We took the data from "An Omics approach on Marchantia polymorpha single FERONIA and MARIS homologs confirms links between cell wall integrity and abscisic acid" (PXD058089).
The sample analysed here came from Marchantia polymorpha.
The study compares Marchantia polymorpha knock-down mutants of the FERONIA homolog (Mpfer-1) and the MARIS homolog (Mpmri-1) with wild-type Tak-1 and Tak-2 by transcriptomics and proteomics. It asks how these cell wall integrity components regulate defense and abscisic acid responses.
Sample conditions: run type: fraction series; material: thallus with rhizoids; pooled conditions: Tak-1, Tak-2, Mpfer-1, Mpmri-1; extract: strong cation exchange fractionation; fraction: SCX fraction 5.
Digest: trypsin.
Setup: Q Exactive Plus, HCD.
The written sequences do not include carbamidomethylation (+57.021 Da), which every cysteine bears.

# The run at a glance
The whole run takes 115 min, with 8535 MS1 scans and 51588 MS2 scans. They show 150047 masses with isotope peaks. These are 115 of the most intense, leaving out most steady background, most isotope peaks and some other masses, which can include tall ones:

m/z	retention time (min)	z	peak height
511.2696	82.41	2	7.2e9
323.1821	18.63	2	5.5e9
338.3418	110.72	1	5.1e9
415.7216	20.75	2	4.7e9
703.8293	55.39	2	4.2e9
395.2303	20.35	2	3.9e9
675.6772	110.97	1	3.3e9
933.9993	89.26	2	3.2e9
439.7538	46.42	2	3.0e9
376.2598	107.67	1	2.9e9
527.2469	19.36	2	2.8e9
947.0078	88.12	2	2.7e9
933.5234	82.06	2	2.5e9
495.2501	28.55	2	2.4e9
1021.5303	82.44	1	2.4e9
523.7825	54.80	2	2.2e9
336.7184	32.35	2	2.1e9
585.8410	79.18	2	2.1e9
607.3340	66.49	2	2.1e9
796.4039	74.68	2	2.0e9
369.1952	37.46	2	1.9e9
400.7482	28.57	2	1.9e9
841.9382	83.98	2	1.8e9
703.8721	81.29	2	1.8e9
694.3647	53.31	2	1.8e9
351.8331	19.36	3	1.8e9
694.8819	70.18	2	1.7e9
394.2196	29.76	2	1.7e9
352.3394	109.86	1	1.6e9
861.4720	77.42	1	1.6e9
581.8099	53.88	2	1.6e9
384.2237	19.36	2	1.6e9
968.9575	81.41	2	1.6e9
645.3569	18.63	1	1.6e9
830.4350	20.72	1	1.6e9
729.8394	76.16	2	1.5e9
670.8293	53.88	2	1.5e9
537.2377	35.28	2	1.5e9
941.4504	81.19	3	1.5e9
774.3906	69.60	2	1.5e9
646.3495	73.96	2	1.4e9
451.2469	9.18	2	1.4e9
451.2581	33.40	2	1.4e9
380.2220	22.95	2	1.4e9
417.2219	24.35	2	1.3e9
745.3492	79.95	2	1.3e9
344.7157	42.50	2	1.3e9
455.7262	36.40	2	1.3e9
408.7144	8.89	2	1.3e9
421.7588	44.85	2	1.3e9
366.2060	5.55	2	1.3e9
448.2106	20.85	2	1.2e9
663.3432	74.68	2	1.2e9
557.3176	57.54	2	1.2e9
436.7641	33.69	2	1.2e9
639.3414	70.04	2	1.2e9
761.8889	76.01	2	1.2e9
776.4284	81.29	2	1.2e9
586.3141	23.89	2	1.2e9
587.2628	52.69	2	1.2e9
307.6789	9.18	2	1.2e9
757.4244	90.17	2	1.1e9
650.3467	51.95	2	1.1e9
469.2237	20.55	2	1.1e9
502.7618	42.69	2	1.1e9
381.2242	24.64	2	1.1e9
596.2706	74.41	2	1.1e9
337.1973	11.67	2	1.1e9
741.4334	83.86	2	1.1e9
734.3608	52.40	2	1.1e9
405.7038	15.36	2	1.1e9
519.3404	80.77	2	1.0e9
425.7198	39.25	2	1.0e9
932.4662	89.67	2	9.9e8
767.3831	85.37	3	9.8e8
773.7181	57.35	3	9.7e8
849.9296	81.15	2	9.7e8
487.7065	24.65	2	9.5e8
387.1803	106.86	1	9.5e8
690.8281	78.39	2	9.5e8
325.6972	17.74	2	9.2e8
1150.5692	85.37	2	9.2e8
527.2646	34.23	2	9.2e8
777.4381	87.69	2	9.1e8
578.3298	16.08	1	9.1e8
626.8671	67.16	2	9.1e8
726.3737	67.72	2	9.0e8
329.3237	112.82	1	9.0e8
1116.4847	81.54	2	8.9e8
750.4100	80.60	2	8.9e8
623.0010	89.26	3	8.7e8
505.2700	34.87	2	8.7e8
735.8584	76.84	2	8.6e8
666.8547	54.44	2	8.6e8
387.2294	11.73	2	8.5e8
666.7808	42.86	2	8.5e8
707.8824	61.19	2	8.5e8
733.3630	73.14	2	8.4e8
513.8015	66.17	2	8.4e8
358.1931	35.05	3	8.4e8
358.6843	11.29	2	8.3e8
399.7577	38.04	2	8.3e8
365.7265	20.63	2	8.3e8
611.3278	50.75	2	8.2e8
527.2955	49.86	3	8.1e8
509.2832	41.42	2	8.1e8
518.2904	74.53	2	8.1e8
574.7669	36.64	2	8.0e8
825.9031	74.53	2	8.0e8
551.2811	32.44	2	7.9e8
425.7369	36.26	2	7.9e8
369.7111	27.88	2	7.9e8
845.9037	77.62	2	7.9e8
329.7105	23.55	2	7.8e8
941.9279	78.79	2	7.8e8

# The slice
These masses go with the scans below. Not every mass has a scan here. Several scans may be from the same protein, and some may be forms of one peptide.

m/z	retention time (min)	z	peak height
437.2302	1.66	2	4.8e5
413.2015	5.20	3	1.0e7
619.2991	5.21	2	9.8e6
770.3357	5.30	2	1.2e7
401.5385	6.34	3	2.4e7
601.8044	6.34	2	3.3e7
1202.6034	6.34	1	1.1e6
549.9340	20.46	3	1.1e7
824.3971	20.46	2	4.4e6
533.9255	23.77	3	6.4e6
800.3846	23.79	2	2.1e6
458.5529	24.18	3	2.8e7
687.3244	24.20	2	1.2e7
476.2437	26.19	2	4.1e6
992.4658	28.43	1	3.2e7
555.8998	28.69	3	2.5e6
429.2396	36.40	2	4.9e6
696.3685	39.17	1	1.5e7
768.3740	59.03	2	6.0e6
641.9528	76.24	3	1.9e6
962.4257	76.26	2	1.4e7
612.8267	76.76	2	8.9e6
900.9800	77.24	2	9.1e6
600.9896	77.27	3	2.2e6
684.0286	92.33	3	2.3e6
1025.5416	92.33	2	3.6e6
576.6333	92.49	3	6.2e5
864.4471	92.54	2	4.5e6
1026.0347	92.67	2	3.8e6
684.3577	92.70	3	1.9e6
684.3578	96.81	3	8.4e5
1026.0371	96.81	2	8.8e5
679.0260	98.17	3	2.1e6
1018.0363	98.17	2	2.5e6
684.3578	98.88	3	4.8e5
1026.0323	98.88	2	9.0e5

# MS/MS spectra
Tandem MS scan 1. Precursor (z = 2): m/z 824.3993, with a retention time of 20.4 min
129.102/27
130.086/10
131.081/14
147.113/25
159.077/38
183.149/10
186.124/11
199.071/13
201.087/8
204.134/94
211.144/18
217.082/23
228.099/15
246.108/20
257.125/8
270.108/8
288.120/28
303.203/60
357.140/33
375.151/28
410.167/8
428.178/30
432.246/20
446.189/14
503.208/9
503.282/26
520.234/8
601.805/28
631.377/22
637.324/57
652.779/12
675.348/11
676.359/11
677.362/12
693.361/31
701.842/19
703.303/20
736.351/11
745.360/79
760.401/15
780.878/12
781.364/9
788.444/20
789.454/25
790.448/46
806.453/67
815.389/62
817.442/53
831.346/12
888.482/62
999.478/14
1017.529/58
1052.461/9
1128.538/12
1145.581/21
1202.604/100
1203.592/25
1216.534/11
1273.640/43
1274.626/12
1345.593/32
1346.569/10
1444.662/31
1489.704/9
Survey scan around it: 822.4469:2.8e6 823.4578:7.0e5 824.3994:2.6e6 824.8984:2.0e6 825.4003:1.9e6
Best match: SASEAGQEAGEKAEVGK
ID confidence: 90%
Source protein: Uncharacterized protein (Mp_5g09040, A0AAF6BGG7)
Matched peaks: 1202.60: y12, 204.13: y2, 745.36: y15++, 888.48: y9, 815.39: precursor-H2O++, 303.20: y3, 1017.53: y10, 637.32: y13++, 817.44: y8, 1273.64: y13, 159.08: b2, 357.14: b4-H2O, 1345.59: b14, 1444.66: b15, 428.18: b5-H2O, 375.15: b4, 288.12: int. ASE, 601.81: y12++, 129.10: y1-H2O, 503.28: y5, 147.11: y1, 217.08: int. SE, 631.38: y6, 1145.58: y11, 246.11: b3, 432.25: y4, 701.84: y14++, 228.10: b3-H2O, 131.08: a2, 446.19: b5, 199.07: int. SE-H2O, 780.88: y16++, 831.35: b9, 736.35: y15-H2O++, 186.12: y2-H2O, 1216.53: b13, 130.09: y1-NH3, 503.21: b6, 1489.70: y15, 270.11: int. ASE-H2O, 257.13: int. AGQ, 201.09: int. EA

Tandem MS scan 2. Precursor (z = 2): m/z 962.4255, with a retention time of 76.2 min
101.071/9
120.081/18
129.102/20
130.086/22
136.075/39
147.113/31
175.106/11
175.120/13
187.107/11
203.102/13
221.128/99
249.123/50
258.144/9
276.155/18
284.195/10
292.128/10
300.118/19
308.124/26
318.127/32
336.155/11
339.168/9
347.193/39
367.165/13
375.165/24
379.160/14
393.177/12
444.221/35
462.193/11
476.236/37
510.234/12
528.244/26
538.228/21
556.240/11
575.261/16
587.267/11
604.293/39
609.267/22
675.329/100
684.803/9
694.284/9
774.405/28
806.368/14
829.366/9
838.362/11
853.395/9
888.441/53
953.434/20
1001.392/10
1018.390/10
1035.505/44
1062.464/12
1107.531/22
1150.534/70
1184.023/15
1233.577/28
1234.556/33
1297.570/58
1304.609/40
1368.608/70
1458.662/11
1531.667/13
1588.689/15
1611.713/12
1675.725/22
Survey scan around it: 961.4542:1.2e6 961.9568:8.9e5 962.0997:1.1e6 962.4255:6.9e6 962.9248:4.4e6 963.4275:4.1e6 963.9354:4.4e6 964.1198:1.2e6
Best match: TFSGYAM[Oxidation]DFNVAQEAEK
ID confidence: 99%
Source protein: SOUL heme-binding protein (Mp_7g05220, A0AAF6BWC2)
Matched peaks: 675.33: y6, 221.13: a2, 1150.53: y10, 1368.61: y12, 1297.57: y11, 888.44: y8, 249.12: b2, 1035.51: y9, 1304.61: y12-CH4SO, 347.19: y3, 604.29: y5, 136.08: imm(Y), 476.24: y4, 147.11: y1, 774.41: y7, 1233.58: y11-CH4SO, 528.24: a5, 308.12: int. SGY, 375.17: b4-H2O, 609.27: b6-H2O, 130.09: y1-NH3, 1675.73: y15, 538.23: b5-H2O, 129.10: y1-H2O, 276.16: y2, 120.08: imm(F), 1588.69: y14, 806.37: y15-CH4SO++, 379.16: int. SGYA, 1531.67: y13, 393.18: b4, 838.36: y15++, 336.16: b3, 556.24: b5, 587.27: y5-NH3, 292.13: int. FSG, 1018.39: b9-H2O, 258.14: y2-H2O, 684.80: y12++, 101.07: imm(Q), 829.37: y15-H2O++

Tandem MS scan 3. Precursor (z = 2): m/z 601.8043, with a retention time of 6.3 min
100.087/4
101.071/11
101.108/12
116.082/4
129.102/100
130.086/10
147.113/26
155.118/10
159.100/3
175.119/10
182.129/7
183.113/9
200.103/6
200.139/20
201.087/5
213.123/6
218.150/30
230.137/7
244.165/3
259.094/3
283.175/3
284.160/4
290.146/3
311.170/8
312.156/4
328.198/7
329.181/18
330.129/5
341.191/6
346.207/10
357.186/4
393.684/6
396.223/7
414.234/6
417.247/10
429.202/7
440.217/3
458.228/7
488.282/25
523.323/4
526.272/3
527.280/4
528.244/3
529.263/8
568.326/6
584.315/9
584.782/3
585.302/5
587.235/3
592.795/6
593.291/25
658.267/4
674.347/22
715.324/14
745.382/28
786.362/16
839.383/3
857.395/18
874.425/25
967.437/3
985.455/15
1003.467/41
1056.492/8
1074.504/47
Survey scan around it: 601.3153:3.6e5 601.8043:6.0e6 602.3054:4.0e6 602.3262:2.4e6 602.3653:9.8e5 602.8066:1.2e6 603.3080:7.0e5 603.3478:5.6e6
Best match: KAEEAADAAQAK
ID confidence: 99%
Source protein: Uncharacterized protein (Mp_5g09040, A0AAF6BGG7)
Matched peaks: 129.10: y1-H2O, 1074.50: y11, 1003.47: y10, 218.15: y2, 745.38: y8, 147.11: y1, 488.28: y5, 874.43: y9, 593.29: precursor-NH3++, 674.35: y7, 200.14: b2, 329.18: b3, 857.40: b9, 786.36: b8, 985.46: b10, 715.32: b7, 101.11: a1, 101.07: imm(Q), 130.09: y1-NH3, 417.25: y4, 346.21: y3, 183.11: b2-NH3, 311.17: b3-H2O, 529.26: b5, 1056.49: b11, 458.23: b4, 429.20: b9++, 182.13: b2-H2O, 328.20: y3-H2O, 393.68: b8++, 200.10: int. AQ, 592.80: precursor-H2O++, 585.30: y6-H2O, 201.09: int. AE, 330.13: int. AEE, 312.16: b3-NH3, 440.22: b4-H2O, 259.09: int. EE, 839.38: b9-H2O, 967.44: b10-H2O

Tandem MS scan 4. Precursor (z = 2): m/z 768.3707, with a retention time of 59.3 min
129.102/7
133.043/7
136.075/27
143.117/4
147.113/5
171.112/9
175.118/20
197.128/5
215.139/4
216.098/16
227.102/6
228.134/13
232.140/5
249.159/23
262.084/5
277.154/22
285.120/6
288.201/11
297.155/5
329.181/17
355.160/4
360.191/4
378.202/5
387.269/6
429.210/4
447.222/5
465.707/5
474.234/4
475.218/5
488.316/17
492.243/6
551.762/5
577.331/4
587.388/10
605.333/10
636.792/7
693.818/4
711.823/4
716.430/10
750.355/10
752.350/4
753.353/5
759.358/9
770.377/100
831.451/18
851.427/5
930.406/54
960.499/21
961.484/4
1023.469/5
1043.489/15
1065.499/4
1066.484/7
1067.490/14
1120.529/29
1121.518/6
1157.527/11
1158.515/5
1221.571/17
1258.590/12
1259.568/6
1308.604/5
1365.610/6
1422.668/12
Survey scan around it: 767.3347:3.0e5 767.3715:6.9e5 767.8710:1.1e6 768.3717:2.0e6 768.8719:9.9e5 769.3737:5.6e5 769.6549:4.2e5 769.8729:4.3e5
Best match: IGGSTCEDEVTVLR
ID confidence: 99%
Source protein: PPIase cyclophilin-type domain-containing protein (AXG93_1217s1560, A0A176VSX5)
Matched peaks: 1120.53: y9, 960.50: y8, 175.12: y1, 831.45: y7, 488.32: y4, 1221.57: y10, 228.13: b3, 1422.67: y13, 288.20: y2, 587.39: y5, 716.43: y6, 759.36: precursor-H2O++, 171.11: b2, 133.04: imm(C(cam)), 1365.61: y12, 387.27: y3, 551.76: y9-H2O++, 297.16: b4-H2O, 1308.60: y11, 711.82: y13++, 143.12: a2

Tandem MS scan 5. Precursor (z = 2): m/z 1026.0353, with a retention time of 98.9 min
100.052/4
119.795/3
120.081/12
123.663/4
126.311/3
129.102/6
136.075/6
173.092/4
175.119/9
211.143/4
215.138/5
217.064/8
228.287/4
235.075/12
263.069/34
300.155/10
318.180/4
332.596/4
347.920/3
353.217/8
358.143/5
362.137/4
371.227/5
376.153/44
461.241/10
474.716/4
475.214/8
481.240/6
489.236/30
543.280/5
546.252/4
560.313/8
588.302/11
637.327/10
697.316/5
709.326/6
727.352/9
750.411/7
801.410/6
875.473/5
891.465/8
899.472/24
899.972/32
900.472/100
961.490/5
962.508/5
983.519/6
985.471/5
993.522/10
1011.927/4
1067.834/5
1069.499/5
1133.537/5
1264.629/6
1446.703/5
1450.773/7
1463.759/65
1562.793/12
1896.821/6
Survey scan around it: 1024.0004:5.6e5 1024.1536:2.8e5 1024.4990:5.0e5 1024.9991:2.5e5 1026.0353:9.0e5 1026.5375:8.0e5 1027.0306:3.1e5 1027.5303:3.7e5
Best match: N[Deamidated]M[Oxidation]IIVPEMIGSVIGVYNGK
ID confidence: 99%
Source protein: 40S ribosomal protein S15 (Mp_3g15000, A0AAF6B0Y3)
Matched peaks: 1463.76: y14, 376.15: b3, 263.07: b2, 489.24: b4, 235.08: a2, 588.30: b5, 637.33: y6, 461.24: a4, 993.52: y10, 560.31: a5, 750.41: y7, 129.10: y1-H2O, 136.08: imm(Y), 481.24: y4, 358.14: b3-H2O, 1446.70: y14-NH3, 318.18: y3

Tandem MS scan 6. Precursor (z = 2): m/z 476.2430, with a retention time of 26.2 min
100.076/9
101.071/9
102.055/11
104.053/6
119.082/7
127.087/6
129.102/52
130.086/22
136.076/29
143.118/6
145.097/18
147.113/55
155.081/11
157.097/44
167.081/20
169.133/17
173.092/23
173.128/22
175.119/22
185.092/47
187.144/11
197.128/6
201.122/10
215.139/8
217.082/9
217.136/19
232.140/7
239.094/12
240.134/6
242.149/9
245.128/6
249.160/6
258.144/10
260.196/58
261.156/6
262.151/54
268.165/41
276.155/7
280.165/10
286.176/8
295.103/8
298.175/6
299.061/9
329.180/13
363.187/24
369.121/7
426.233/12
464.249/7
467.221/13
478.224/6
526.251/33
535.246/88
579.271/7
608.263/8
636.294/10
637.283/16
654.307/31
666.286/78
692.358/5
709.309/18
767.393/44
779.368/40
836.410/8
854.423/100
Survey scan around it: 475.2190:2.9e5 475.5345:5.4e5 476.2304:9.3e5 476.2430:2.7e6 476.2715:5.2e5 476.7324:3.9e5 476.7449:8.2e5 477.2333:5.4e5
Best match: PSIQYSEK
ID confidence: 99%
Source protein: Cyclin-dependent kinases regulatory subunit (AXG93_2930s1030, A0A176VQB5)
Matched peaks: 854.42: y7, 147.11: y1, 129.10: y1-H2O, 185.09: b2, 767.39: y6, 157.10: a2, 526.25: y4, 654.31: y5, 136.08: imm(Y), 363.19: y3, 130.09: y1-NH3, 167.08: b2-H2O, 637.28: y5-NH3, 329.18: int. SIQ, 426.23: b4, 102.06: imm(E), 636.29: y5-H2O, 258.14: y2-H2O, 280.17: b3-H2O, 101.07: imm(Q), 836.41: y7-H2O, 276.16: y2, 298.18: b3
Probably mixed in: ATLMGTDSR [z=2] - 173.09: b2, 175.12: y1, 262.15: y2, 286.18: b3, 478.22: y4, 535.25: y5, 666.29: y6, 779.37: y7

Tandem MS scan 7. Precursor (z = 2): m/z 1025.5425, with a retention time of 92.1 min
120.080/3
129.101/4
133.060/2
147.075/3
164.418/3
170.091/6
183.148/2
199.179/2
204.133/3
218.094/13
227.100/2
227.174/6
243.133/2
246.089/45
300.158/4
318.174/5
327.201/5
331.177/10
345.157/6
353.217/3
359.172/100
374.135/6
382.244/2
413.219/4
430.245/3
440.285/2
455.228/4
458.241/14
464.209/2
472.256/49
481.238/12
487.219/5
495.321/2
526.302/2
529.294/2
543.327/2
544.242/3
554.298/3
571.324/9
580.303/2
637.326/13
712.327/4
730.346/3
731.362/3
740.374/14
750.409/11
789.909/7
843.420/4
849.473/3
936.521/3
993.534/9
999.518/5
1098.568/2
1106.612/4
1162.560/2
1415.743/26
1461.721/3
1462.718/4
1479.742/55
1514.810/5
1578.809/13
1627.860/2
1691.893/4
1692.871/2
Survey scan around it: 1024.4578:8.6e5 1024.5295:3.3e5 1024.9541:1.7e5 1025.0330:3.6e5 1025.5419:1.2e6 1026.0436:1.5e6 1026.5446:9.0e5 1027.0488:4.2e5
Compared with scan 5, this peptide measures about 0.99 Da lighter. The peaks in common include that scan's y3, y4, y6, y7 and y10.
Best match: NMIIVPEM[Oxidation]IGSVIGVYNGK
ID confidence: 99%
Source protein: 40S ribosomal protein S15 (Mp_3g15000, A0AAF6B0Y3)
Matched peaks: 359.17: b3, 1479.74: y14, 472.26: b4, 246.09: b2, 1415.74: y14-CH4SO, 740.37: y14++, 637.33: y6, 218.09: a2, 1578.81: y15, 481.24: y4, 750.41: y7, 331.18: a3, 993.53: y10, 571.32: b5, 789.91: y15++, 374.14: int. PEM[Oxidation], 227.17: int. II, 487.22: int. PEM[Oxidation]I, 318.17: y3, 1514.81: y15-CH4SO, 455.23: b4-NH3, 1691.89: y16, 1106.61: y11, 129.10: y1-H2O, 1462.72: y14-NH3, 554.30: b5-NH3, 204.13: y2, 544.24: int. PEM[Oxidation]IG, 849.47: y8, 1461.72: y14-H2O, 731.36: y14-H2O++, 227.10: int. PE, 199.18: int. II-CO, 543.33: a5, 464.21: y4-NH3, 580.30: y5

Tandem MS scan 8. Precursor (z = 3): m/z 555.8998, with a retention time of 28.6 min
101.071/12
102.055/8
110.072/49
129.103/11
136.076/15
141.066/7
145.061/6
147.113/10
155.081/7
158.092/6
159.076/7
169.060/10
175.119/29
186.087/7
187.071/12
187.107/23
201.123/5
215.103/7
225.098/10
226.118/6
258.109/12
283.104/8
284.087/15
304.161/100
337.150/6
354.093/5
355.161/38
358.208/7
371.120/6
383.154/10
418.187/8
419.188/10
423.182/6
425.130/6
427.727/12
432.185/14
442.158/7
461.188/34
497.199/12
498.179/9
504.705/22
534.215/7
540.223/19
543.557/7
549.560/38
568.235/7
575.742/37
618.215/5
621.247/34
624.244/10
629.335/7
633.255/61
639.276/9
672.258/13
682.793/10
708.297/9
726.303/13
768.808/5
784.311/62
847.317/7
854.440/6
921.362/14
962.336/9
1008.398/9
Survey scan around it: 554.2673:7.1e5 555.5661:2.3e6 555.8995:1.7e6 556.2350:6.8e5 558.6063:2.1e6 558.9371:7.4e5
Best match: QGDVDAASHYSDDER isolated at M+1
ID confidence: 99%
Source protein: Protein-lysine N-methyltransferase AXG93_2528s1660 (AXG93_2528s1660, A0A176WNS2)
Matched peaks: 304.16: y2, 784.31: y6, 633.26: y11++, 110.07: imm(H), 549.56: precursor-H2O+++, 575.74: y10++, 621.25: y5, 461.19: y7++, 175.12: y1, 187.11: int. DV-CO, 504.71: y8++, 540.22: y9++, 284.09: b3-NH3, 136.08: imm(Y), 432.19: b9-H2O++, 921.36: y7, 726.30: b8-H2O, 672.26: b13-H2O++, 187.07: int. DA, 497.20: b5-H2O, 258.11: int. DAA, 101.07: a1, 419.19: y3, 383.15: b4-NH3, 682.79: y12++, 225.10: int. SH, 624.24: y11-H2O++, 169.06: b2-NH3, 1008.40: y8, 498.18: b5-NH3, 639.28: b7-H2O, 102.06: imm(E), 283.10: b3-H2O, 534.22: y4, 215.10: int. DV, 141.07: int. AS-H2O, 568.24: b6-H2O, 186.09: b2, 159.08: int. AS, 158.09: a2, 768.81: y14++

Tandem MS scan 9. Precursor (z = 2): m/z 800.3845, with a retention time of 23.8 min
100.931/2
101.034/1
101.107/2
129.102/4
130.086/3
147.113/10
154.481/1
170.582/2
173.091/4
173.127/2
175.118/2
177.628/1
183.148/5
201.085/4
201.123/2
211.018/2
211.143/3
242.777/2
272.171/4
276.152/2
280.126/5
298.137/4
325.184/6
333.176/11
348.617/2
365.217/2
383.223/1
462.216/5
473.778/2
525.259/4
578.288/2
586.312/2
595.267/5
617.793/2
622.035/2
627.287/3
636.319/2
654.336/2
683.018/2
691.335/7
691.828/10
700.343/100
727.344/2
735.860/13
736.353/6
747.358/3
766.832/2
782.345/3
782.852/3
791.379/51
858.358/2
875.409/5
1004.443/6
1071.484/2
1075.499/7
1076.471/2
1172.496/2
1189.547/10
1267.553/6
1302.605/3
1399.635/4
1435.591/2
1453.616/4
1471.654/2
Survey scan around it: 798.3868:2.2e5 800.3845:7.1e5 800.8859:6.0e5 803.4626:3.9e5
Best match: EAPLNAEQREEGEK
ID confidence: 99%
Source protein: PPIase cyclophilin-type domain-containing protein (AXG93_1217s1560, A0A176VSX5)
Matched peaks: 700.34: y12++, 791.38: precursor-H2O++, 735.86: y13++, 333.18: y3, 691.83: y12-NH3++, 147.11: y1, 1189.55: y10, 691.34: y12-H2O++, 1075.50: y9, 325.18: int. PLN, 1004.44: y8, 462.22: y4, 875.41: y7, 595.27: y10++, 183.15: int. PL-CO, 280.13: b3-H2O, 525.26: b5, 129.10: y1-H2O, 1453.62: b13, 298.14: b3, 201.09: b2, 173.09: a2, 130.09: y1-NH3, 1302.61: y11, 211.14: int. PL, 747.36: y6, 1172.50: y10-NH3, 727.34: b13++, 578.29: b6-H2O, 276.15: y2, 101.11: imm(K)

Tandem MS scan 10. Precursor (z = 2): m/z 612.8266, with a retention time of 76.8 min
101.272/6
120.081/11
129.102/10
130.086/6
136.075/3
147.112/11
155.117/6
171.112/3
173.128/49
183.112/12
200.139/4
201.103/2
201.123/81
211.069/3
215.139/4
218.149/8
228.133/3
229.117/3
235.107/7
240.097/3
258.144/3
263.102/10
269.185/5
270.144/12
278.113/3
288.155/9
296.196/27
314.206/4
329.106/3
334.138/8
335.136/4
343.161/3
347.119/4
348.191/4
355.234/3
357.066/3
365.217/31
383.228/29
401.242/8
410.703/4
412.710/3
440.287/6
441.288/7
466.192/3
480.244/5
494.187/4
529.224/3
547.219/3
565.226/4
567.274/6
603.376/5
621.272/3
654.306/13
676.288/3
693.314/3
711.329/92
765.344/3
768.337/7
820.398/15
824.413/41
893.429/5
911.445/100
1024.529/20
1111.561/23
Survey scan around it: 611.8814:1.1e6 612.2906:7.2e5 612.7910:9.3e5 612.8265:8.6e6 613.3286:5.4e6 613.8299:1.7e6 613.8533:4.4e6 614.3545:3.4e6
Best match: LSISLGSSDFAK
ID confidence: 99%
Source protein: SOUL heme-binding protein (Mp_7g05220, A0AAF6BWC2)
Matched peaks: 911.45: y9, 711.33: y7, 201.12: b2, 173.13: a2, 824.41: y8, 365.22: y3, 383.23: b4-H2O, 296.20: b3-H2O, 1111.56: y11, 1024.53: y10, 654.31: y6, 183.11: b2-H2O, 270.14: int. SIS-H2O, 147.11: y1, 120.08: imm(F), 129.10: y1-H2O, 263.10: int. DF, 288.16: int. SIS, 218.15: y2, 334.14: int. DFA, 401.24: b4, 235.11: int. DF-CO, 567.27: y5, 130.09: y1-NH3, 893.43: y9-H2O, 480.24: y4, 200.14: y2-H2O, 347.12: int. GSSD, 314.21: b3, 348.19: y3-NH3, 693.31: y7-H2O, 258.14: int. SLG, 171.11: int. LG, 412.71: y8++

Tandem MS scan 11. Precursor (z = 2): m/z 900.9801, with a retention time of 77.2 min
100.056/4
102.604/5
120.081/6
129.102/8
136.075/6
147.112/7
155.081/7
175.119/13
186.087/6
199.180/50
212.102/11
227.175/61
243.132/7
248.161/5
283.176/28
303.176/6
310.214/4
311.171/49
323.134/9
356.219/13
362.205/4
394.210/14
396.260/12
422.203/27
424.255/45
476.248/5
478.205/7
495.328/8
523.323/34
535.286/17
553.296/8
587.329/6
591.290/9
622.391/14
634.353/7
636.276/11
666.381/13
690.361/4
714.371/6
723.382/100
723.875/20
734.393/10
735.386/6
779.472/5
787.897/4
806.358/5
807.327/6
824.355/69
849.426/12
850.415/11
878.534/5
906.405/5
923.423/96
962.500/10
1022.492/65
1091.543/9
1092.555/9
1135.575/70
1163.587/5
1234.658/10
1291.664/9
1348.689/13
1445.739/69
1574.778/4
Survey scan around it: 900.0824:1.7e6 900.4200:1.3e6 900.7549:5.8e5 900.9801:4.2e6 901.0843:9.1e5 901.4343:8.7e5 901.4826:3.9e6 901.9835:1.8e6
Best match: LLEPGGVLVVTSCNNTK
ID confidence: 99%
Source protein: Protein-lysine N-methyltransferase AXG93_2528s1660 (AXG93_2528s1660, A0A176WNS2)
Matched peaks: 723.38: y14++, 923.42: y8, 1135.58: y10, 824.36: y7, 1445.74: y14, 1022.49: y9, 227.18: b2, 199.18: a2, 311.17: int. PGGV, 424.26: int. PGGVL, 523.32: int. PGGVLV, 356.22: b3, 666.38: b7, 1348.69: y13, 636.28: y5, 212.10: int. PGG, 1234.66: y11, 1291.66: y12, 129.10: y1-H2O, 243.13: int. LE, 147.11: y1, 155.08: int. PG, 714.37: y14-H2O++, 807.33: y7-NH3, 906.41: y8-NH3, 476.25: y4, 779.47: b8, 878.53: b9, 248.16: y2, 1574.78: y15, 362.21: y3, 787.90: y15++

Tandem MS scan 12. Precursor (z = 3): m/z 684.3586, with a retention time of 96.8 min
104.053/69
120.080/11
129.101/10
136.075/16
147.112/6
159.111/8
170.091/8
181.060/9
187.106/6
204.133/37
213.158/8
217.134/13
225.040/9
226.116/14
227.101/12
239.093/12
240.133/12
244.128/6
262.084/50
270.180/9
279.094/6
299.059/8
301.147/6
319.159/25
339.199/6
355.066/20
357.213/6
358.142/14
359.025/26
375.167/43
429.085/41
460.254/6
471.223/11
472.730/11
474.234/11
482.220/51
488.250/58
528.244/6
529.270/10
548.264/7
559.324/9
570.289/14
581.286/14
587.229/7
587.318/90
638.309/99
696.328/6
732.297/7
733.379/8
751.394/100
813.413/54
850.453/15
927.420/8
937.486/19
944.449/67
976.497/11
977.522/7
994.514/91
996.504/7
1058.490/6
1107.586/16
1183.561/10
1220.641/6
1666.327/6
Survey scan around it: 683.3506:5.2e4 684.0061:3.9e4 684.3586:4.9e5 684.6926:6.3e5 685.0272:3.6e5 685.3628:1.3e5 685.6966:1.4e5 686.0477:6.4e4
Compared with scan 7, the neutral mass is about 0.98 Da heavier. The peaks in common include that scan's y2. Moved by the same mass: scan 7's y3 to 319.16, y4 to 482.22, y5 to 581.29, y6 to 638.31, y7 to 751.39.
Best match: NM[Oxidation]IIVPEMIGSVIGVYN[Deamidated]GK
ID confidence: 99%
Source protein: 40S ribosomal protein S15 (Mp_3g15000, A0AAF6B0Y3)
Matched peaks: 751.39: y7, 638.31: y6, 994.51: y10, 587.32: b5, 104.05: imm(M), 944.45: b8, 488.25: b4, 813.41: b7, 482.22: y4, 262.08: b2, 375.17: b3, 204.13: y2, 319.16: y3, 937.49: y9, 136.08: imm(Y), 1107.59: y11, 850.45: y8, 358.14: b3-NH3, 226.12: int. GSV-H2O, 570.29: b5-NH3, 581.29: y5, 227.10: int. PE, 976.50: y10-H2O, 471.22: b4-NH3, 129.10: y1-H2O, 270.18: int. VIG, 559.32: a5, 213.16: int. IV, 927.42: b8-NH3, 147.11: y1, 460.25: a4, 187.11: y2-NH3, 301.15: y3-H2O, 279.09: int. YN[Deamidated], 357.21: int. IGSV, 528.24: int. PEMIG, 244.13: int. GSV

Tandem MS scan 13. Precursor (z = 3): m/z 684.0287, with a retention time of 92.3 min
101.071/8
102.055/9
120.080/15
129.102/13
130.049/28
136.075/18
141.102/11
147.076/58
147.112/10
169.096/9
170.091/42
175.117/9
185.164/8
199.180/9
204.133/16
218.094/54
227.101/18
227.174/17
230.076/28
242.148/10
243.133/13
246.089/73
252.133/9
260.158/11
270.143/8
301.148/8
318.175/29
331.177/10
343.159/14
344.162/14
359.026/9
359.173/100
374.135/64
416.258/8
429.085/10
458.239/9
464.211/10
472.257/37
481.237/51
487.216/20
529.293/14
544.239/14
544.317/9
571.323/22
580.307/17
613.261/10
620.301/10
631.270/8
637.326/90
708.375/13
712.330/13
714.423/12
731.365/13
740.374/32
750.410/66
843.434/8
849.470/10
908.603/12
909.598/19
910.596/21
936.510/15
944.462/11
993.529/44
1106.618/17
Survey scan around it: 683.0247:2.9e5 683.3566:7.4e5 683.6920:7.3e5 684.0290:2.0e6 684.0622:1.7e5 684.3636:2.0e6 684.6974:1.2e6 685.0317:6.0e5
Same neutral mass as scan 7, in a different charge state and at about the same time. Recurring here: that scan's y4, y5, y6, y7, y8, y10, y11 and y14++.
Best match: NMIIVPEM[Oxidation]IGSVIGVYNGK
ID confidence: 99%
Source protein: 40S ribosomal protein S15 (Mp_3g15000, A0AAF6B0Y3)
Matched peaks: 359.17: b3, 637.33: y6, 246.09: b2, 750.41: y7, 374.14: int. PEM[Oxidation], 218.09: a2, 481.24: y4, 993.53: y10, 472.26: b4, 740.37: y14++, 318.18: y3, 571.32: b5, 487.22: int. PEM[Oxidation]I, 227.10: int. PE, 136.08: imm(Y), 580.31: y5, 1106.62: y11, 227.17: int. II, 204.13: y2, 936.51: y9, 544.24: int. PEM[Oxidation]IG, 129.10: y1-H2O, 731.37: y14-H2O++, 708.38: y14-CH4SO++, 620.30: y6-NH3, 331.18: a3, 464.21: y4-NH3, 849.47: y8, 147.11: y1, 102.06: imm(E), 199.18: int. II-CO, 631.27: int. PEM[Oxidation]IGS, 301.15: y3-NH3

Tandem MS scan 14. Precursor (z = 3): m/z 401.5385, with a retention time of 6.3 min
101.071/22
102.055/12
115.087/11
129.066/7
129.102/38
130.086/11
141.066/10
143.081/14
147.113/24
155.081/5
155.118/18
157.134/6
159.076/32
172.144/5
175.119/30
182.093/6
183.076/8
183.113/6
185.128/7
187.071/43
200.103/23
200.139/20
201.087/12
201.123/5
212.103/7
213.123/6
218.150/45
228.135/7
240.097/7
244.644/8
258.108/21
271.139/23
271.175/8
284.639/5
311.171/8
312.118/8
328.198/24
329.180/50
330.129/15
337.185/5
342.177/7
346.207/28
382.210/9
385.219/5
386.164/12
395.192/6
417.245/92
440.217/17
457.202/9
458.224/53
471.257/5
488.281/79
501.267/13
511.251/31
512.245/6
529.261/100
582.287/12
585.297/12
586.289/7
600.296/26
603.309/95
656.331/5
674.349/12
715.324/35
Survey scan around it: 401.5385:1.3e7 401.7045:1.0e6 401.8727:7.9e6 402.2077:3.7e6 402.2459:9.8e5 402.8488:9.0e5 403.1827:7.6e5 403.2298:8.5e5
The same neutral mass as scan 3, in a different charge state and at about the same time. Shared peaks include scan 3's b5, b7, y1, y2, y3, y4, y5 and y7.
Best match: KAEEAADAAQAK
ID confidence: 99%
Source protein: Uncharacterized protein (Mp_5g09040, A0AAF6BGG7)
Matched peaks: 529.26: b5, 603.31: y6, 417.25: y4, 488.28: y5, 458.22: b4, 329.18: b3, 218.15: y2, 187.07: int. AD, 129.10: y1-H2O, 715.32: b7, 159.08: int. AD-CO, 511.25: b5-H2O, 346.21: y3, 600.30: b6, 147.11: y1, 328.20: y3-H2O, 271.14: int. AAQ, 200.10: int. AQ, 101.07: imm(Q), 258.11: int. AAD, 200.14: b2, 440.22: b4-H2O, 330.13: int. AEE, 143.08: int. AA, 501.27: a5, 674.35: y7, 102.06: imm(E), 386.16: int. DAAQ, 585.30: y6-H2O, 582.29: b6-H2O, 201.09: int. AE, 115.09: int. AA-CO, 130.09: y1-NH3, 311.17: b3-H2O, 244.64: y5++, 312.12: int. AEE-H2O, 183.08: int. AE-H2O, 342.18: int. AAQA, 183.11: b2-NH3, 656.33: y7-H2O, 201.12: y2-NH3, 471.26: y5-NH3, 172.14: a2

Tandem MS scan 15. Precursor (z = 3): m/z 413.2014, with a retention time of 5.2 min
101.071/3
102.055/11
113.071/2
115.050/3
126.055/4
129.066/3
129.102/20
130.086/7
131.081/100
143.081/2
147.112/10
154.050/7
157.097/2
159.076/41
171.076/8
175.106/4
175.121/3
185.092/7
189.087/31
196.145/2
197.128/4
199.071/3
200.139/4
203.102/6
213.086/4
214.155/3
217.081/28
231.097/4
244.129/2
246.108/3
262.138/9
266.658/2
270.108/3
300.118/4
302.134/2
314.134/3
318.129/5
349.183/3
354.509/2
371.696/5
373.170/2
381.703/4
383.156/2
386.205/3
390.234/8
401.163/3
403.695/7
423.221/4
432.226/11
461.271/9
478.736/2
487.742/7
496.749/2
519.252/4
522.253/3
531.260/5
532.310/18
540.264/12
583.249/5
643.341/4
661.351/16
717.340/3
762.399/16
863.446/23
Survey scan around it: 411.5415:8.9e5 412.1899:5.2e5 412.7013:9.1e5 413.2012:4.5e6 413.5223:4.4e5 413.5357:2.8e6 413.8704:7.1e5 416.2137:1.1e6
Best match: SASETTEAAKDK
ID confidence: 99%
Source protein: Uncharacterized protein (Mp_5g09040, A0AAF6BGG7)
Matched peaks: 131.08: a2, 159.08: b2, 189.09: int. SE-CO, 217.08: int. SE, 863.45: y8, 129.10: y1-H2O, 532.31: y5, 762.40: y7, 661.35: y6, 540.26: y10++, 432.23: y8++, 102.06: imm(E), 147.11: y1, 461.27: y4, 262.14: y2, 390.23: y3, 487.74: y9-H2O++, 130.09: y1-NH3, 185.09: int. TT-H2O, 203.10: int. TT, 531.26: y10-H2O++, 318.13: int. SET, 643.34: y6-H2O, 200.14: int. AK, 300.12: int. SET-H2O, 213.09: int. ET-H2O, 231.10: int. ET, 175.11: int. TT-CO, 381.70: y7++, 423.22: y8-H2O++, 199.07: int. SE-H2O, 246.11: b3, 386.21: int. AAKD, 373.17: int. TEAA, 266.66: y5++, 244.13: y2-H2O, 143.08: int. AA, 302.13: int. TEA, 496.75: y9++

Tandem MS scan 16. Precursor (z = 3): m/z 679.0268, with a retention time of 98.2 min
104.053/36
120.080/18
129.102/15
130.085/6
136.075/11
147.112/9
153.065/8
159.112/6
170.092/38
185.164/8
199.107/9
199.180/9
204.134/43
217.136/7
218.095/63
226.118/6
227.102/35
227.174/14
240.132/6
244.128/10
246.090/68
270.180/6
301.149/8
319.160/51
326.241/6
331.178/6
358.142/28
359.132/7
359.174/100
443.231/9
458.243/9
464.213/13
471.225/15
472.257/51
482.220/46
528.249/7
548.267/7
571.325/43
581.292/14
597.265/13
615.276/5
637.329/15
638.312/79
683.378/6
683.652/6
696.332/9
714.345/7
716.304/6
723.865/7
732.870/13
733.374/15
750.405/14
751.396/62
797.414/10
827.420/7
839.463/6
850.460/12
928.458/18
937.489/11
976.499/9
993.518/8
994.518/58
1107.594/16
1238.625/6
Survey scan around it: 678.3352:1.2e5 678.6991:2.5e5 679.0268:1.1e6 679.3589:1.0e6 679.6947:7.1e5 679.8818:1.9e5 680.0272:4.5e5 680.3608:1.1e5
Against scan 12, this peptide measures about 16.00 Da lighter. Recurring here: that scan's y4, y5, y6, y7, y8, y9, y10 and y11. Shifted by that mass: that scan's b2 to 246.09, b3 to 359.17, b4 to 472.26, b5 to 571.33, b7 to 797.41.
Best match: NMIIVPEMIGSVIGVYN[Deamidated]GK
ID confidence: 99%
Source protein: 40S ribosomal protein S15 (Mp_3g15000, A0AAF6B0Y3)
Matched peaks: 359.17: b3, 638.31: y6, 246.09: b2, 218.10: a2, 751.40: y7, 994.52: y10, 319.16: y3, 472.26: b4, 482.22: y4, 571.33: b5, 204.13: y2, 104.05: imm(M), 227.10: int. PE, 358.14: int. PEM, 928.46: b8, 1107.59: y11, 733.37: y14++ iso1, 471.23: int. PEMI, 129.10: y1-H2O, 227.17: int. II, 581.29: y5, 732.87: y14++, 464.21: y4-H2O, 850.46: y8, 937.49: y9, 136.08: imm(Y), 244.13: int. GSV, 797.41: b7, 976.50: y10-H2O, 199.18: int. II-CO, 147.11: y1, 199.11: int. PE-CO, 301.15: y3-H2O, 528.25: int. PEMIG, 723.87: y14-H2O++, 270.18: int. VIG, 226.12: int. GSV-H2O, 326.24: int. IIV, 130.09: y1-NH3, 331.18: a3, 615.28: int. PEMIGS

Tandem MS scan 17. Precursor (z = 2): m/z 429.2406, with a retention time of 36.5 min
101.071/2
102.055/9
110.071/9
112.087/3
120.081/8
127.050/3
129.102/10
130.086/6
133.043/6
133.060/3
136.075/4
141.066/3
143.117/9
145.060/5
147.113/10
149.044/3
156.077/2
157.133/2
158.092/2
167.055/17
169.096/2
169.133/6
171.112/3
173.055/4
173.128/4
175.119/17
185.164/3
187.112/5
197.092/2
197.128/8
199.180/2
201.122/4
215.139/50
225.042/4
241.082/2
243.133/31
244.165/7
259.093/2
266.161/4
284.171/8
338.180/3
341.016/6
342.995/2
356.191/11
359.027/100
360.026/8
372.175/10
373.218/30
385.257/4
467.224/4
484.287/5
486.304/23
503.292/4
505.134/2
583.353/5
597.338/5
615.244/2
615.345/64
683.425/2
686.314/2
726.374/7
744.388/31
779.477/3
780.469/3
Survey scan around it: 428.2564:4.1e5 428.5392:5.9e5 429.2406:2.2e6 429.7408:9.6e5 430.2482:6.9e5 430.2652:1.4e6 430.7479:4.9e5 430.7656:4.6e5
Best match: LEELPTR
ID confidence: 99%
Source protein: PPIase cyclophilin-type domain-containing protein (AXG93_1217s1560, A0A176VSX5)
Matched peaks: 615.35: y5, 215.14: a2, 243.13: b2, 744.39: y6, 373.22: y3, 486.30: y4, 175.12: y1, 356.19: y3-NH3, 372.18: b3, 102.06: imm(E), 726.37: y6-H2O, 597.34: y5-H2O, 112.09: imm(R-NH3), 259.09: int. EE, 241.08: int. EE-H2O, 158.09: y1-NH3
Probably mixed in: DGGDCPVVSIHK [z=3] - 147.11: y1, 173.06: b2, 284.17: y2, 484.29: y4, 505.13: b5, 583.35: y5, 779.48: y7

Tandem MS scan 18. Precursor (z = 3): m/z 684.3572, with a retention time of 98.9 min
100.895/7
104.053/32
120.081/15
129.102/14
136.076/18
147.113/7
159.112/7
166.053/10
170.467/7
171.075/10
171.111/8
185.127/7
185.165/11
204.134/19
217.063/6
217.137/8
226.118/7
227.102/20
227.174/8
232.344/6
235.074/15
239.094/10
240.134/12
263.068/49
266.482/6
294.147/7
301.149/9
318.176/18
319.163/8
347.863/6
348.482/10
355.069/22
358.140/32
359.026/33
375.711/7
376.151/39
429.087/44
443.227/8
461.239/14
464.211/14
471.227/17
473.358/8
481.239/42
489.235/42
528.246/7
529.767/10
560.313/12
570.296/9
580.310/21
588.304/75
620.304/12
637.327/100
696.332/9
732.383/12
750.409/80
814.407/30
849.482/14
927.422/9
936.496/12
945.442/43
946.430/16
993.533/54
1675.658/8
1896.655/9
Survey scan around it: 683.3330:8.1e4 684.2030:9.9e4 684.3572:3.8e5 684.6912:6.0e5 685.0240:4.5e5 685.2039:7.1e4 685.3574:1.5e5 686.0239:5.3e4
Same neutral mass as scan 5, at another charge and at about the same time. Shared peaks include that scan's b3, b4, b5, y3, y4, y6, y7 and y10.
Best match: N[Deamidated]M[Oxidation]IIVPEMIGSVIGVYNGK
ID confidence: 99%
Source protein: 40S ribosomal protein S15 (Mp_3g15000, A0AAF6B0Y3)
Matched peaks: 637.33: y6, 750.41: y7, 588.30: b5, 993.53: y10, 263.07: b2, 945.44: b8, 489.24: b4, 481.24: y4, 376.15: b3, 104.05: imm(M), 358.14: b3-H2O, 814.41: b7, 580.31: y5, 227.10: int. PE, 204.13: y2, 136.08: imm(Y), 318.18: y3, 471.23: b4-H2O, 235.07: a2, 129.10: y1-H2O, 849.48: y8, 464.21: y4-NH3, 461.24: a4, 732.38: y14++, 620.30: y6-NH3, 936.50: y9, 560.31: a5, 927.42: b8-H2O, 301.15: y3-NH3, 570.30: b5-H2O, 171.11: int. IG, 227.17: int. II, 319.16: y6++, 147.11: y1, 528.25: int. PEMIG, 375.71: y7++

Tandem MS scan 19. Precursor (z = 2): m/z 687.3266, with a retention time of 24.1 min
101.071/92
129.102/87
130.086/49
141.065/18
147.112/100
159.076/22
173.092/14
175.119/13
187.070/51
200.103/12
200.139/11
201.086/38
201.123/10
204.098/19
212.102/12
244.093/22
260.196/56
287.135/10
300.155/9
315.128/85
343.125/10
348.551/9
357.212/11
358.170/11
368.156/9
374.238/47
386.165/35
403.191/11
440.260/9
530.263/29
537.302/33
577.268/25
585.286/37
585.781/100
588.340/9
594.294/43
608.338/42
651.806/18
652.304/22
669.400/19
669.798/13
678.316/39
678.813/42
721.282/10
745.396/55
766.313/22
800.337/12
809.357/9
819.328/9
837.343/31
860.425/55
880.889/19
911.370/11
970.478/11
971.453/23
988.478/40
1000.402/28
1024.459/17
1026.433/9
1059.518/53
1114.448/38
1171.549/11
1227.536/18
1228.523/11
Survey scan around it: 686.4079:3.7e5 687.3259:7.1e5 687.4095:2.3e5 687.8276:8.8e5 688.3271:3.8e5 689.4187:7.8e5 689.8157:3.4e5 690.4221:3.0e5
Best match: ADQAQDHAYNLK
ID confidence: 99%
Source protein: Uncharacterized protein (Mp_5g09040, A0AAF6BGG7)
Matched peaks: 147.11: y1, 585.78: y10-NH3++, 101.07: imm(Q), 129.10: y1-H2O, 315.13: b3, 260.20: y2, 860.43: y7, 745.40: y6, 1059.52: y9, 187.07: b2, 130.09: y1-NH3, 374.24: y3, 594.29: y10++, 678.81: precursor-NH3++, 608.34: y5, 988.48: y8, 678.32: precursor-H2O++, 1114.45: b10, 585.29: y10-H2O++, 386.17: b4, 537.30: y4, 837.34: b8, 530.26: y9++, 1000.40: b9, 971.45: y8-NH3, 244.09: int. DQ, 159.08: a2, 766.31: b7, 652.30: y11++ iso1, 1227.54: b11, 651.81: y11++, 200.10: int. QA, 970.48: y8-H2O, 358.17: a4, 357.21: y3-NH3, 287.14: a3, 368.16: b4-H2O, 819.33: b8-H2O

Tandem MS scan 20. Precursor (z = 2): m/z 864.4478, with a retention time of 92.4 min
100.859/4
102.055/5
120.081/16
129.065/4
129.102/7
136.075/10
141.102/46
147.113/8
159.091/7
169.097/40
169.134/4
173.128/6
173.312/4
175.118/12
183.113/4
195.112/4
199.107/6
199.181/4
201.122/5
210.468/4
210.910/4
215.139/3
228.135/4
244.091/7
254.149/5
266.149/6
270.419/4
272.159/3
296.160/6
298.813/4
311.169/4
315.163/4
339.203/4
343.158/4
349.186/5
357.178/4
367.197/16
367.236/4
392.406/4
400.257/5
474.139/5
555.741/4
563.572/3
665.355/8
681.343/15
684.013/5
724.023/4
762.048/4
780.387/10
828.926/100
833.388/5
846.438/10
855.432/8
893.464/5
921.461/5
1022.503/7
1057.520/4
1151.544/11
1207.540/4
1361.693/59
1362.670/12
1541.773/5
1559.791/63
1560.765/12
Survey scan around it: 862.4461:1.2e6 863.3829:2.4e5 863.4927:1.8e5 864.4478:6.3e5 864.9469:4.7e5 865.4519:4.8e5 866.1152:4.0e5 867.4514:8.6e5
Best match: APPTPLEELDLTFER
ID confidence: 99%
Source protein: SOUL heme-binding protein (Mp_7g05220, A0AAF6BWC2)
Matched peaks: 828.93: y14++, 1559.79: y13, 1361.69: y11, 141.10: a2, 169.10: b2, 367.20: b4, 120.08: imm(F), 681.34: y11++, 175.12: y1, 1151.54: y9, 780.39: y6, 855.43: precursor-H2O++, 665.36: y5, 1022.50: y8, 199.11: int. PT, 296.16: int. PPT, 266.15: b3, 102.06: imm(E), 349.19: b4-H2O, 1541.77: y13-H2O, 893.46: y7, 339.20: a4, 195.11: int. PP, 215.14: int. LT

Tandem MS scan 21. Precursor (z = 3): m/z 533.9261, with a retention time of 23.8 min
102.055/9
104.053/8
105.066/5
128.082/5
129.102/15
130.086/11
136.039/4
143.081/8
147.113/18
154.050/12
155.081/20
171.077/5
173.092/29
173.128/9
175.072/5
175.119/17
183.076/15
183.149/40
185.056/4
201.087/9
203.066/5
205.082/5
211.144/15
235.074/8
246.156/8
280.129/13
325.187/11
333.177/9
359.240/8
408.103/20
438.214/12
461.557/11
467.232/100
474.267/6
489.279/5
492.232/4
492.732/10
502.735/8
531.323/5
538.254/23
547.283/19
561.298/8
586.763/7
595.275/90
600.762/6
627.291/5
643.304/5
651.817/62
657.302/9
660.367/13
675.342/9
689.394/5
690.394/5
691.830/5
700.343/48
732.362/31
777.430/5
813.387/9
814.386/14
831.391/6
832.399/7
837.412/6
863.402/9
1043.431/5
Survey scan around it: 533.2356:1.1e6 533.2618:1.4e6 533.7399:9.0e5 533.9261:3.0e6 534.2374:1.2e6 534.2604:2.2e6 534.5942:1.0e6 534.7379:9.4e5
Same neutral mass as scan 9, at another charge and at about the same time. Shared peaks include scan 9's b2, y1, y3, y10++ and y12++.
Best match: EAPLNAEQREEGEK
ID confidence: 99%
Source protein: PPIase cyclophilin-type domain-containing protein (AXG93_1217s1560, A0A176VSX5)
Matched peaks: 467.23: y12+++, 595.28: y10++, 651.82: y11++, 700.34: y12++, 183.15: int. PL-CO, 173.09: a2, 538.25: y9++, 147.11: y1, 211.14: int. PL, 129.10: y1-H2O, 183.08: b2-H2O, 280.13: b3-H2O, 438.21: y7++, 325.19: int. PLN, 130.09: y1-NH3, 201.09: b2, 102.06: a1, 333.18: y3, 502.74: y8++, 586.76: y10-NH3++, 643.30: y11-NH3++, 691.83: y12-NH3++

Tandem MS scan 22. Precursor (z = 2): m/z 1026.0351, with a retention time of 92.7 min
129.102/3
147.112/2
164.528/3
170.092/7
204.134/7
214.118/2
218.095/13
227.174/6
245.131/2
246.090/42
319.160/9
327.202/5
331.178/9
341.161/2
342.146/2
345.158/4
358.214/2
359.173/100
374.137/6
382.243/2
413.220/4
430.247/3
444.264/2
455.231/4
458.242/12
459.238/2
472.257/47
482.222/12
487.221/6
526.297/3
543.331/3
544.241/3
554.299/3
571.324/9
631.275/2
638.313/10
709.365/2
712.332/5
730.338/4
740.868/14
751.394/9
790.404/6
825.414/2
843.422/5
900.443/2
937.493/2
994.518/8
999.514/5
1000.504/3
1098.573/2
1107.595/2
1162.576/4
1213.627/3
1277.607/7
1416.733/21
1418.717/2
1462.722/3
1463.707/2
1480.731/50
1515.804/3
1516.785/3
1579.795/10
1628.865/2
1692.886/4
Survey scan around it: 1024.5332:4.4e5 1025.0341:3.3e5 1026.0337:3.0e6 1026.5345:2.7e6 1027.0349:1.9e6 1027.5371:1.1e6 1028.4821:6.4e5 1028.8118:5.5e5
Same neutral mass as scan 12, at another charge, but 4 min earlier. A modification may sit on another residue here, which would move the fragments between the two sites. Recurring here: scan 12's y2, y3, y4, y6, y7, y9, y10 and y11.
Best match: NMIIVPEM[Oxidation]IGSVIGVYN[Deamidated]GK
ID confidence: 98%
Source protein: 40S ribosomal protein S15 (Mp_3g15000, A0AAF6B0Y3)
Matched peaks: 359.17: b3, 1480.73: y14, 472.26: b4, 246.09: b2, 1416.73: y14-CH4SO, 740.87: y14++, 218.10: a2, 482.22: y4, 638.31: y6, 1579.80: y15, 751.39: y7, 331.18: a3, 571.32: b5, 319.16: y3, 994.52: y10, 204.13: y2, 227.17: int. II, 790.40: y15++, 374.14: int. PEM[Oxidation], 487.22: int. PEM[Oxidation]I, 455.23: b4-NH3, 1692.89: y16, 554.30: y11++, 1515.80: y15-CH4SO, 1462.72: y14-H2O, 544.24: int. PEM[Oxidation]IG, 543.33: a5, 129.10: y1-H2O, 1463.71: y14-NH3, 342.15: b3-NH3, 444.26: a4, 1107.60: y11, 245.13: int. MI, 631.28: int. PEM[Oxidation]IGS, 937.49: y9, 147.11: y1, 358.21: int. MII, 341.16: b3-H2O

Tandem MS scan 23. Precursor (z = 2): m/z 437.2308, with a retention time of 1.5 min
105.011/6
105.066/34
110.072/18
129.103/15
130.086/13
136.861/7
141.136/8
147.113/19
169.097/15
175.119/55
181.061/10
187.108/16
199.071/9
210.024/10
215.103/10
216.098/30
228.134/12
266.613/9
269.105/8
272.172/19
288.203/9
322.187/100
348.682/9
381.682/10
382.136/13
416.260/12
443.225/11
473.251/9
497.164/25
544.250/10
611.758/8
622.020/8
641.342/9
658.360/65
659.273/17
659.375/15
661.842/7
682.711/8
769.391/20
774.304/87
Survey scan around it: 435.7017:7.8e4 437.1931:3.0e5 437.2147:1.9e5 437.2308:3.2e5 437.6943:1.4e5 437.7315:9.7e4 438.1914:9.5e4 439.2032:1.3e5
Best match: SQNQQLR
ID confidence: 60%
Other possibilities: none of these (prob. 40%)
Source protein: WASH1 WAHD domain-containing protein (AXG93_1474s1280, A0A176WCH1), if the peptide is right
Matched peaks: 658.36: y5, 175.12: y1, 216.10: b2, 769.39: y6-NH3, 416.26: y3, 641.34: y5-NH3, 288.20: y2, 199.07: b2-NH3

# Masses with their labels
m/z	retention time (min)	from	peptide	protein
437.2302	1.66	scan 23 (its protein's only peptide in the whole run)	SQNQQLR (uncertain)	WASH1 WAHD domain-containing protein (A0A176WCH1), if the peptide is right (rests on one peptide)
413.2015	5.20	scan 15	SASETTEAAKDK	Uncharacterized protein (A0AAF6BGG7)
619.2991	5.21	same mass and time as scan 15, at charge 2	SASETTEAAKDK	Uncharacterized protein (A0AAF6BGG7)
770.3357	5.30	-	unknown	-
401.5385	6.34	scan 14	KAEEAADAAQAK	Uncharacterized protein (A0AAF6BGG7)
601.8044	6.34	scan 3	KAEEAADAAQAK	Uncharacterized protein (A0AAF6BGG7)
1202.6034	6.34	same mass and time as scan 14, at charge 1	KAEEAADAAQAK	Uncharacterized protein (A0AAF6BGG7)
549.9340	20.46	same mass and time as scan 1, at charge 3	SASEAGQEAGEKAEVGK	Uncharacterized protein (A0AAF6BGG7)
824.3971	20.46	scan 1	SASEAGQEAGEKAEVGK	Uncharacterized protein (A0AAF6BGG7)
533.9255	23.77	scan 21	EAPLNAEQREEGEK	PPIase cyclophilin-type domain-containing protein (A0A176VSX5)
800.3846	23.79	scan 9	EAPLNAEQREEGEK	PPIase cyclophilin-type domain-containing protein (A0A176VSX5)
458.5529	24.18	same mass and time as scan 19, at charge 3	ADQAQDHAYNLK	Uncharacterized protein (A0AAF6BGG7)
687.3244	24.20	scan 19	ADQAQDHAYNLK	Uncharacterized protein (A0AAF6BGG7)
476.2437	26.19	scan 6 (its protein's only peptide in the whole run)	PSIQYSEK	Cyclin-dependent kinases regulatory subunit (A0A176VQB5) (rests on one peptide)
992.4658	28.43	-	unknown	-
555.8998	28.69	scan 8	QGDVDAASHYSDDER isolated at M+1	Protein-lysine N-methyltransferase AXG93_2528s1660 (A0A176WNS2)
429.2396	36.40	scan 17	LEELPTR	PPIase cyclophilin-type domain-containing protein (A0A176VSX5)
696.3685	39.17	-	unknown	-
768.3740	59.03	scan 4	IGGSTCEDEVTVLR	PPIase cyclophilin-type domain-containing protein (A0A176VSX5)
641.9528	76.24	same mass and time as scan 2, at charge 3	TFSGYAM[Oxidation]DFNVAQEAEK	SOUL heme-binding protein (A0AAF6BWC2)
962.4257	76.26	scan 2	TFSGYAM[Oxidation]DFNVAQEAEK	SOUL heme-binding protein (A0AAF6BWC2)
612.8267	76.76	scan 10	LSISLGSSDFAK	SOUL heme-binding protein (A0AAF6BWC2)
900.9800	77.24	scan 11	LLEPGGVLVVTSCNNTK	Protein-lysine N-methyltransferase AXG93_2528s1660 (A0A176WNS2)
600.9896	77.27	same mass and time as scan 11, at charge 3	LLEPGGVLVVTSCNNTK	Protein-lysine N-methyltransferase AXG93_2528s1660 (A0A176WNS2)
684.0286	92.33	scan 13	NMIIVPEM[Oxidation]IGSVIGVYNGK	40S ribosomal protein S15 (A0AAF6B0Y3)
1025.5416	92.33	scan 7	NMIIVPEM[Oxidation]IGSVIGVYNGK	40S ribosomal protein S15 (A0AAF6B0Y3)
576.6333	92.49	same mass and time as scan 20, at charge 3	APPTPLEELDLTFER	SOUL heme-binding protein (A0AAF6BWC2)
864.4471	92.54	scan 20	APPTPLEELDLTFER	SOUL heme-binding protein (A0AAF6BWC2)
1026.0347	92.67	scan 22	NMIIVPEM[Oxidation]IGSVIGVYN[Deamidated]GK	40S ribosomal protein S15 (A0AAF6B0Y3)
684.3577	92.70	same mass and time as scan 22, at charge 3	NMIIVPEM[Oxidation]IGSVIGVYN[Deamidated]GK	40S ribosomal protein S15 (A0AAF6B0Y3)
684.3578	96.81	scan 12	NM[Oxidation]IIVPEMIGSVIGVYN[Deamidated]GK	40S ribosomal protein S15 (A0AAF6B0Y3)
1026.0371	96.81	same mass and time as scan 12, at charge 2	NM[Oxidation]IIVPEMIGSVIGVYN[Deamidated]GK	40S ribosomal protein S15 (A0AAF6B0Y3)
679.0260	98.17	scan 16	NMIIVPEMIGSVIGVYN[Deamidated]GK	40S ribosomal protein S15 (A0AAF6B0Y3)
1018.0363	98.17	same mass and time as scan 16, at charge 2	NMIIVPEMIGSVIGVYN[Deamidated]GK	40S ribosomal protein S15 (A0AAF6B0Y3)
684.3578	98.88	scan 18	N[Deamidated]M[Oxidation]IIVPEMIGSVIGVYNGK	40S ribosomal protein S15 (A0AAF6B0Y3)
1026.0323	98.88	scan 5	N[Deamidated]M[Oxidation]IIVPEMIGSVIGVYNGK	40S ribosomal protein S15 (A0AAF6B0Y3)

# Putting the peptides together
- Scans 1, 3, 14, 15 and 19: 4 peptides of Uncharacterized protein (Mp_5g09040, A0AAF6BGG7). These scans cover residues 28-39, 74-85, 96-107 and 143-159 of its 186 residues.
- Scans 2, 10 and 20: 3 peptides of SOUL heme-binding protein (Mp_7g05220, A0AAF6BWC2). These scans cover residues 126-140 and 150-178 of its 224 residues.
- Scans 4, 9, 17 and 21: 3 peptides of PPIase cyclophilin-type domain-containing protein (AXG93_1217s1560, A0A176VSX5). These scans cover residues 98-111, 186-192 and 218-231 of its 258 residues.
- Scans 8 and 11: 2 peptides of Protein-lysine N-methyltransferase AXG93_2528s1660 (AXG93_2528s1660, A0A176WNS2). These scans cover residues 18-32 and 264-280 of its 374 residues.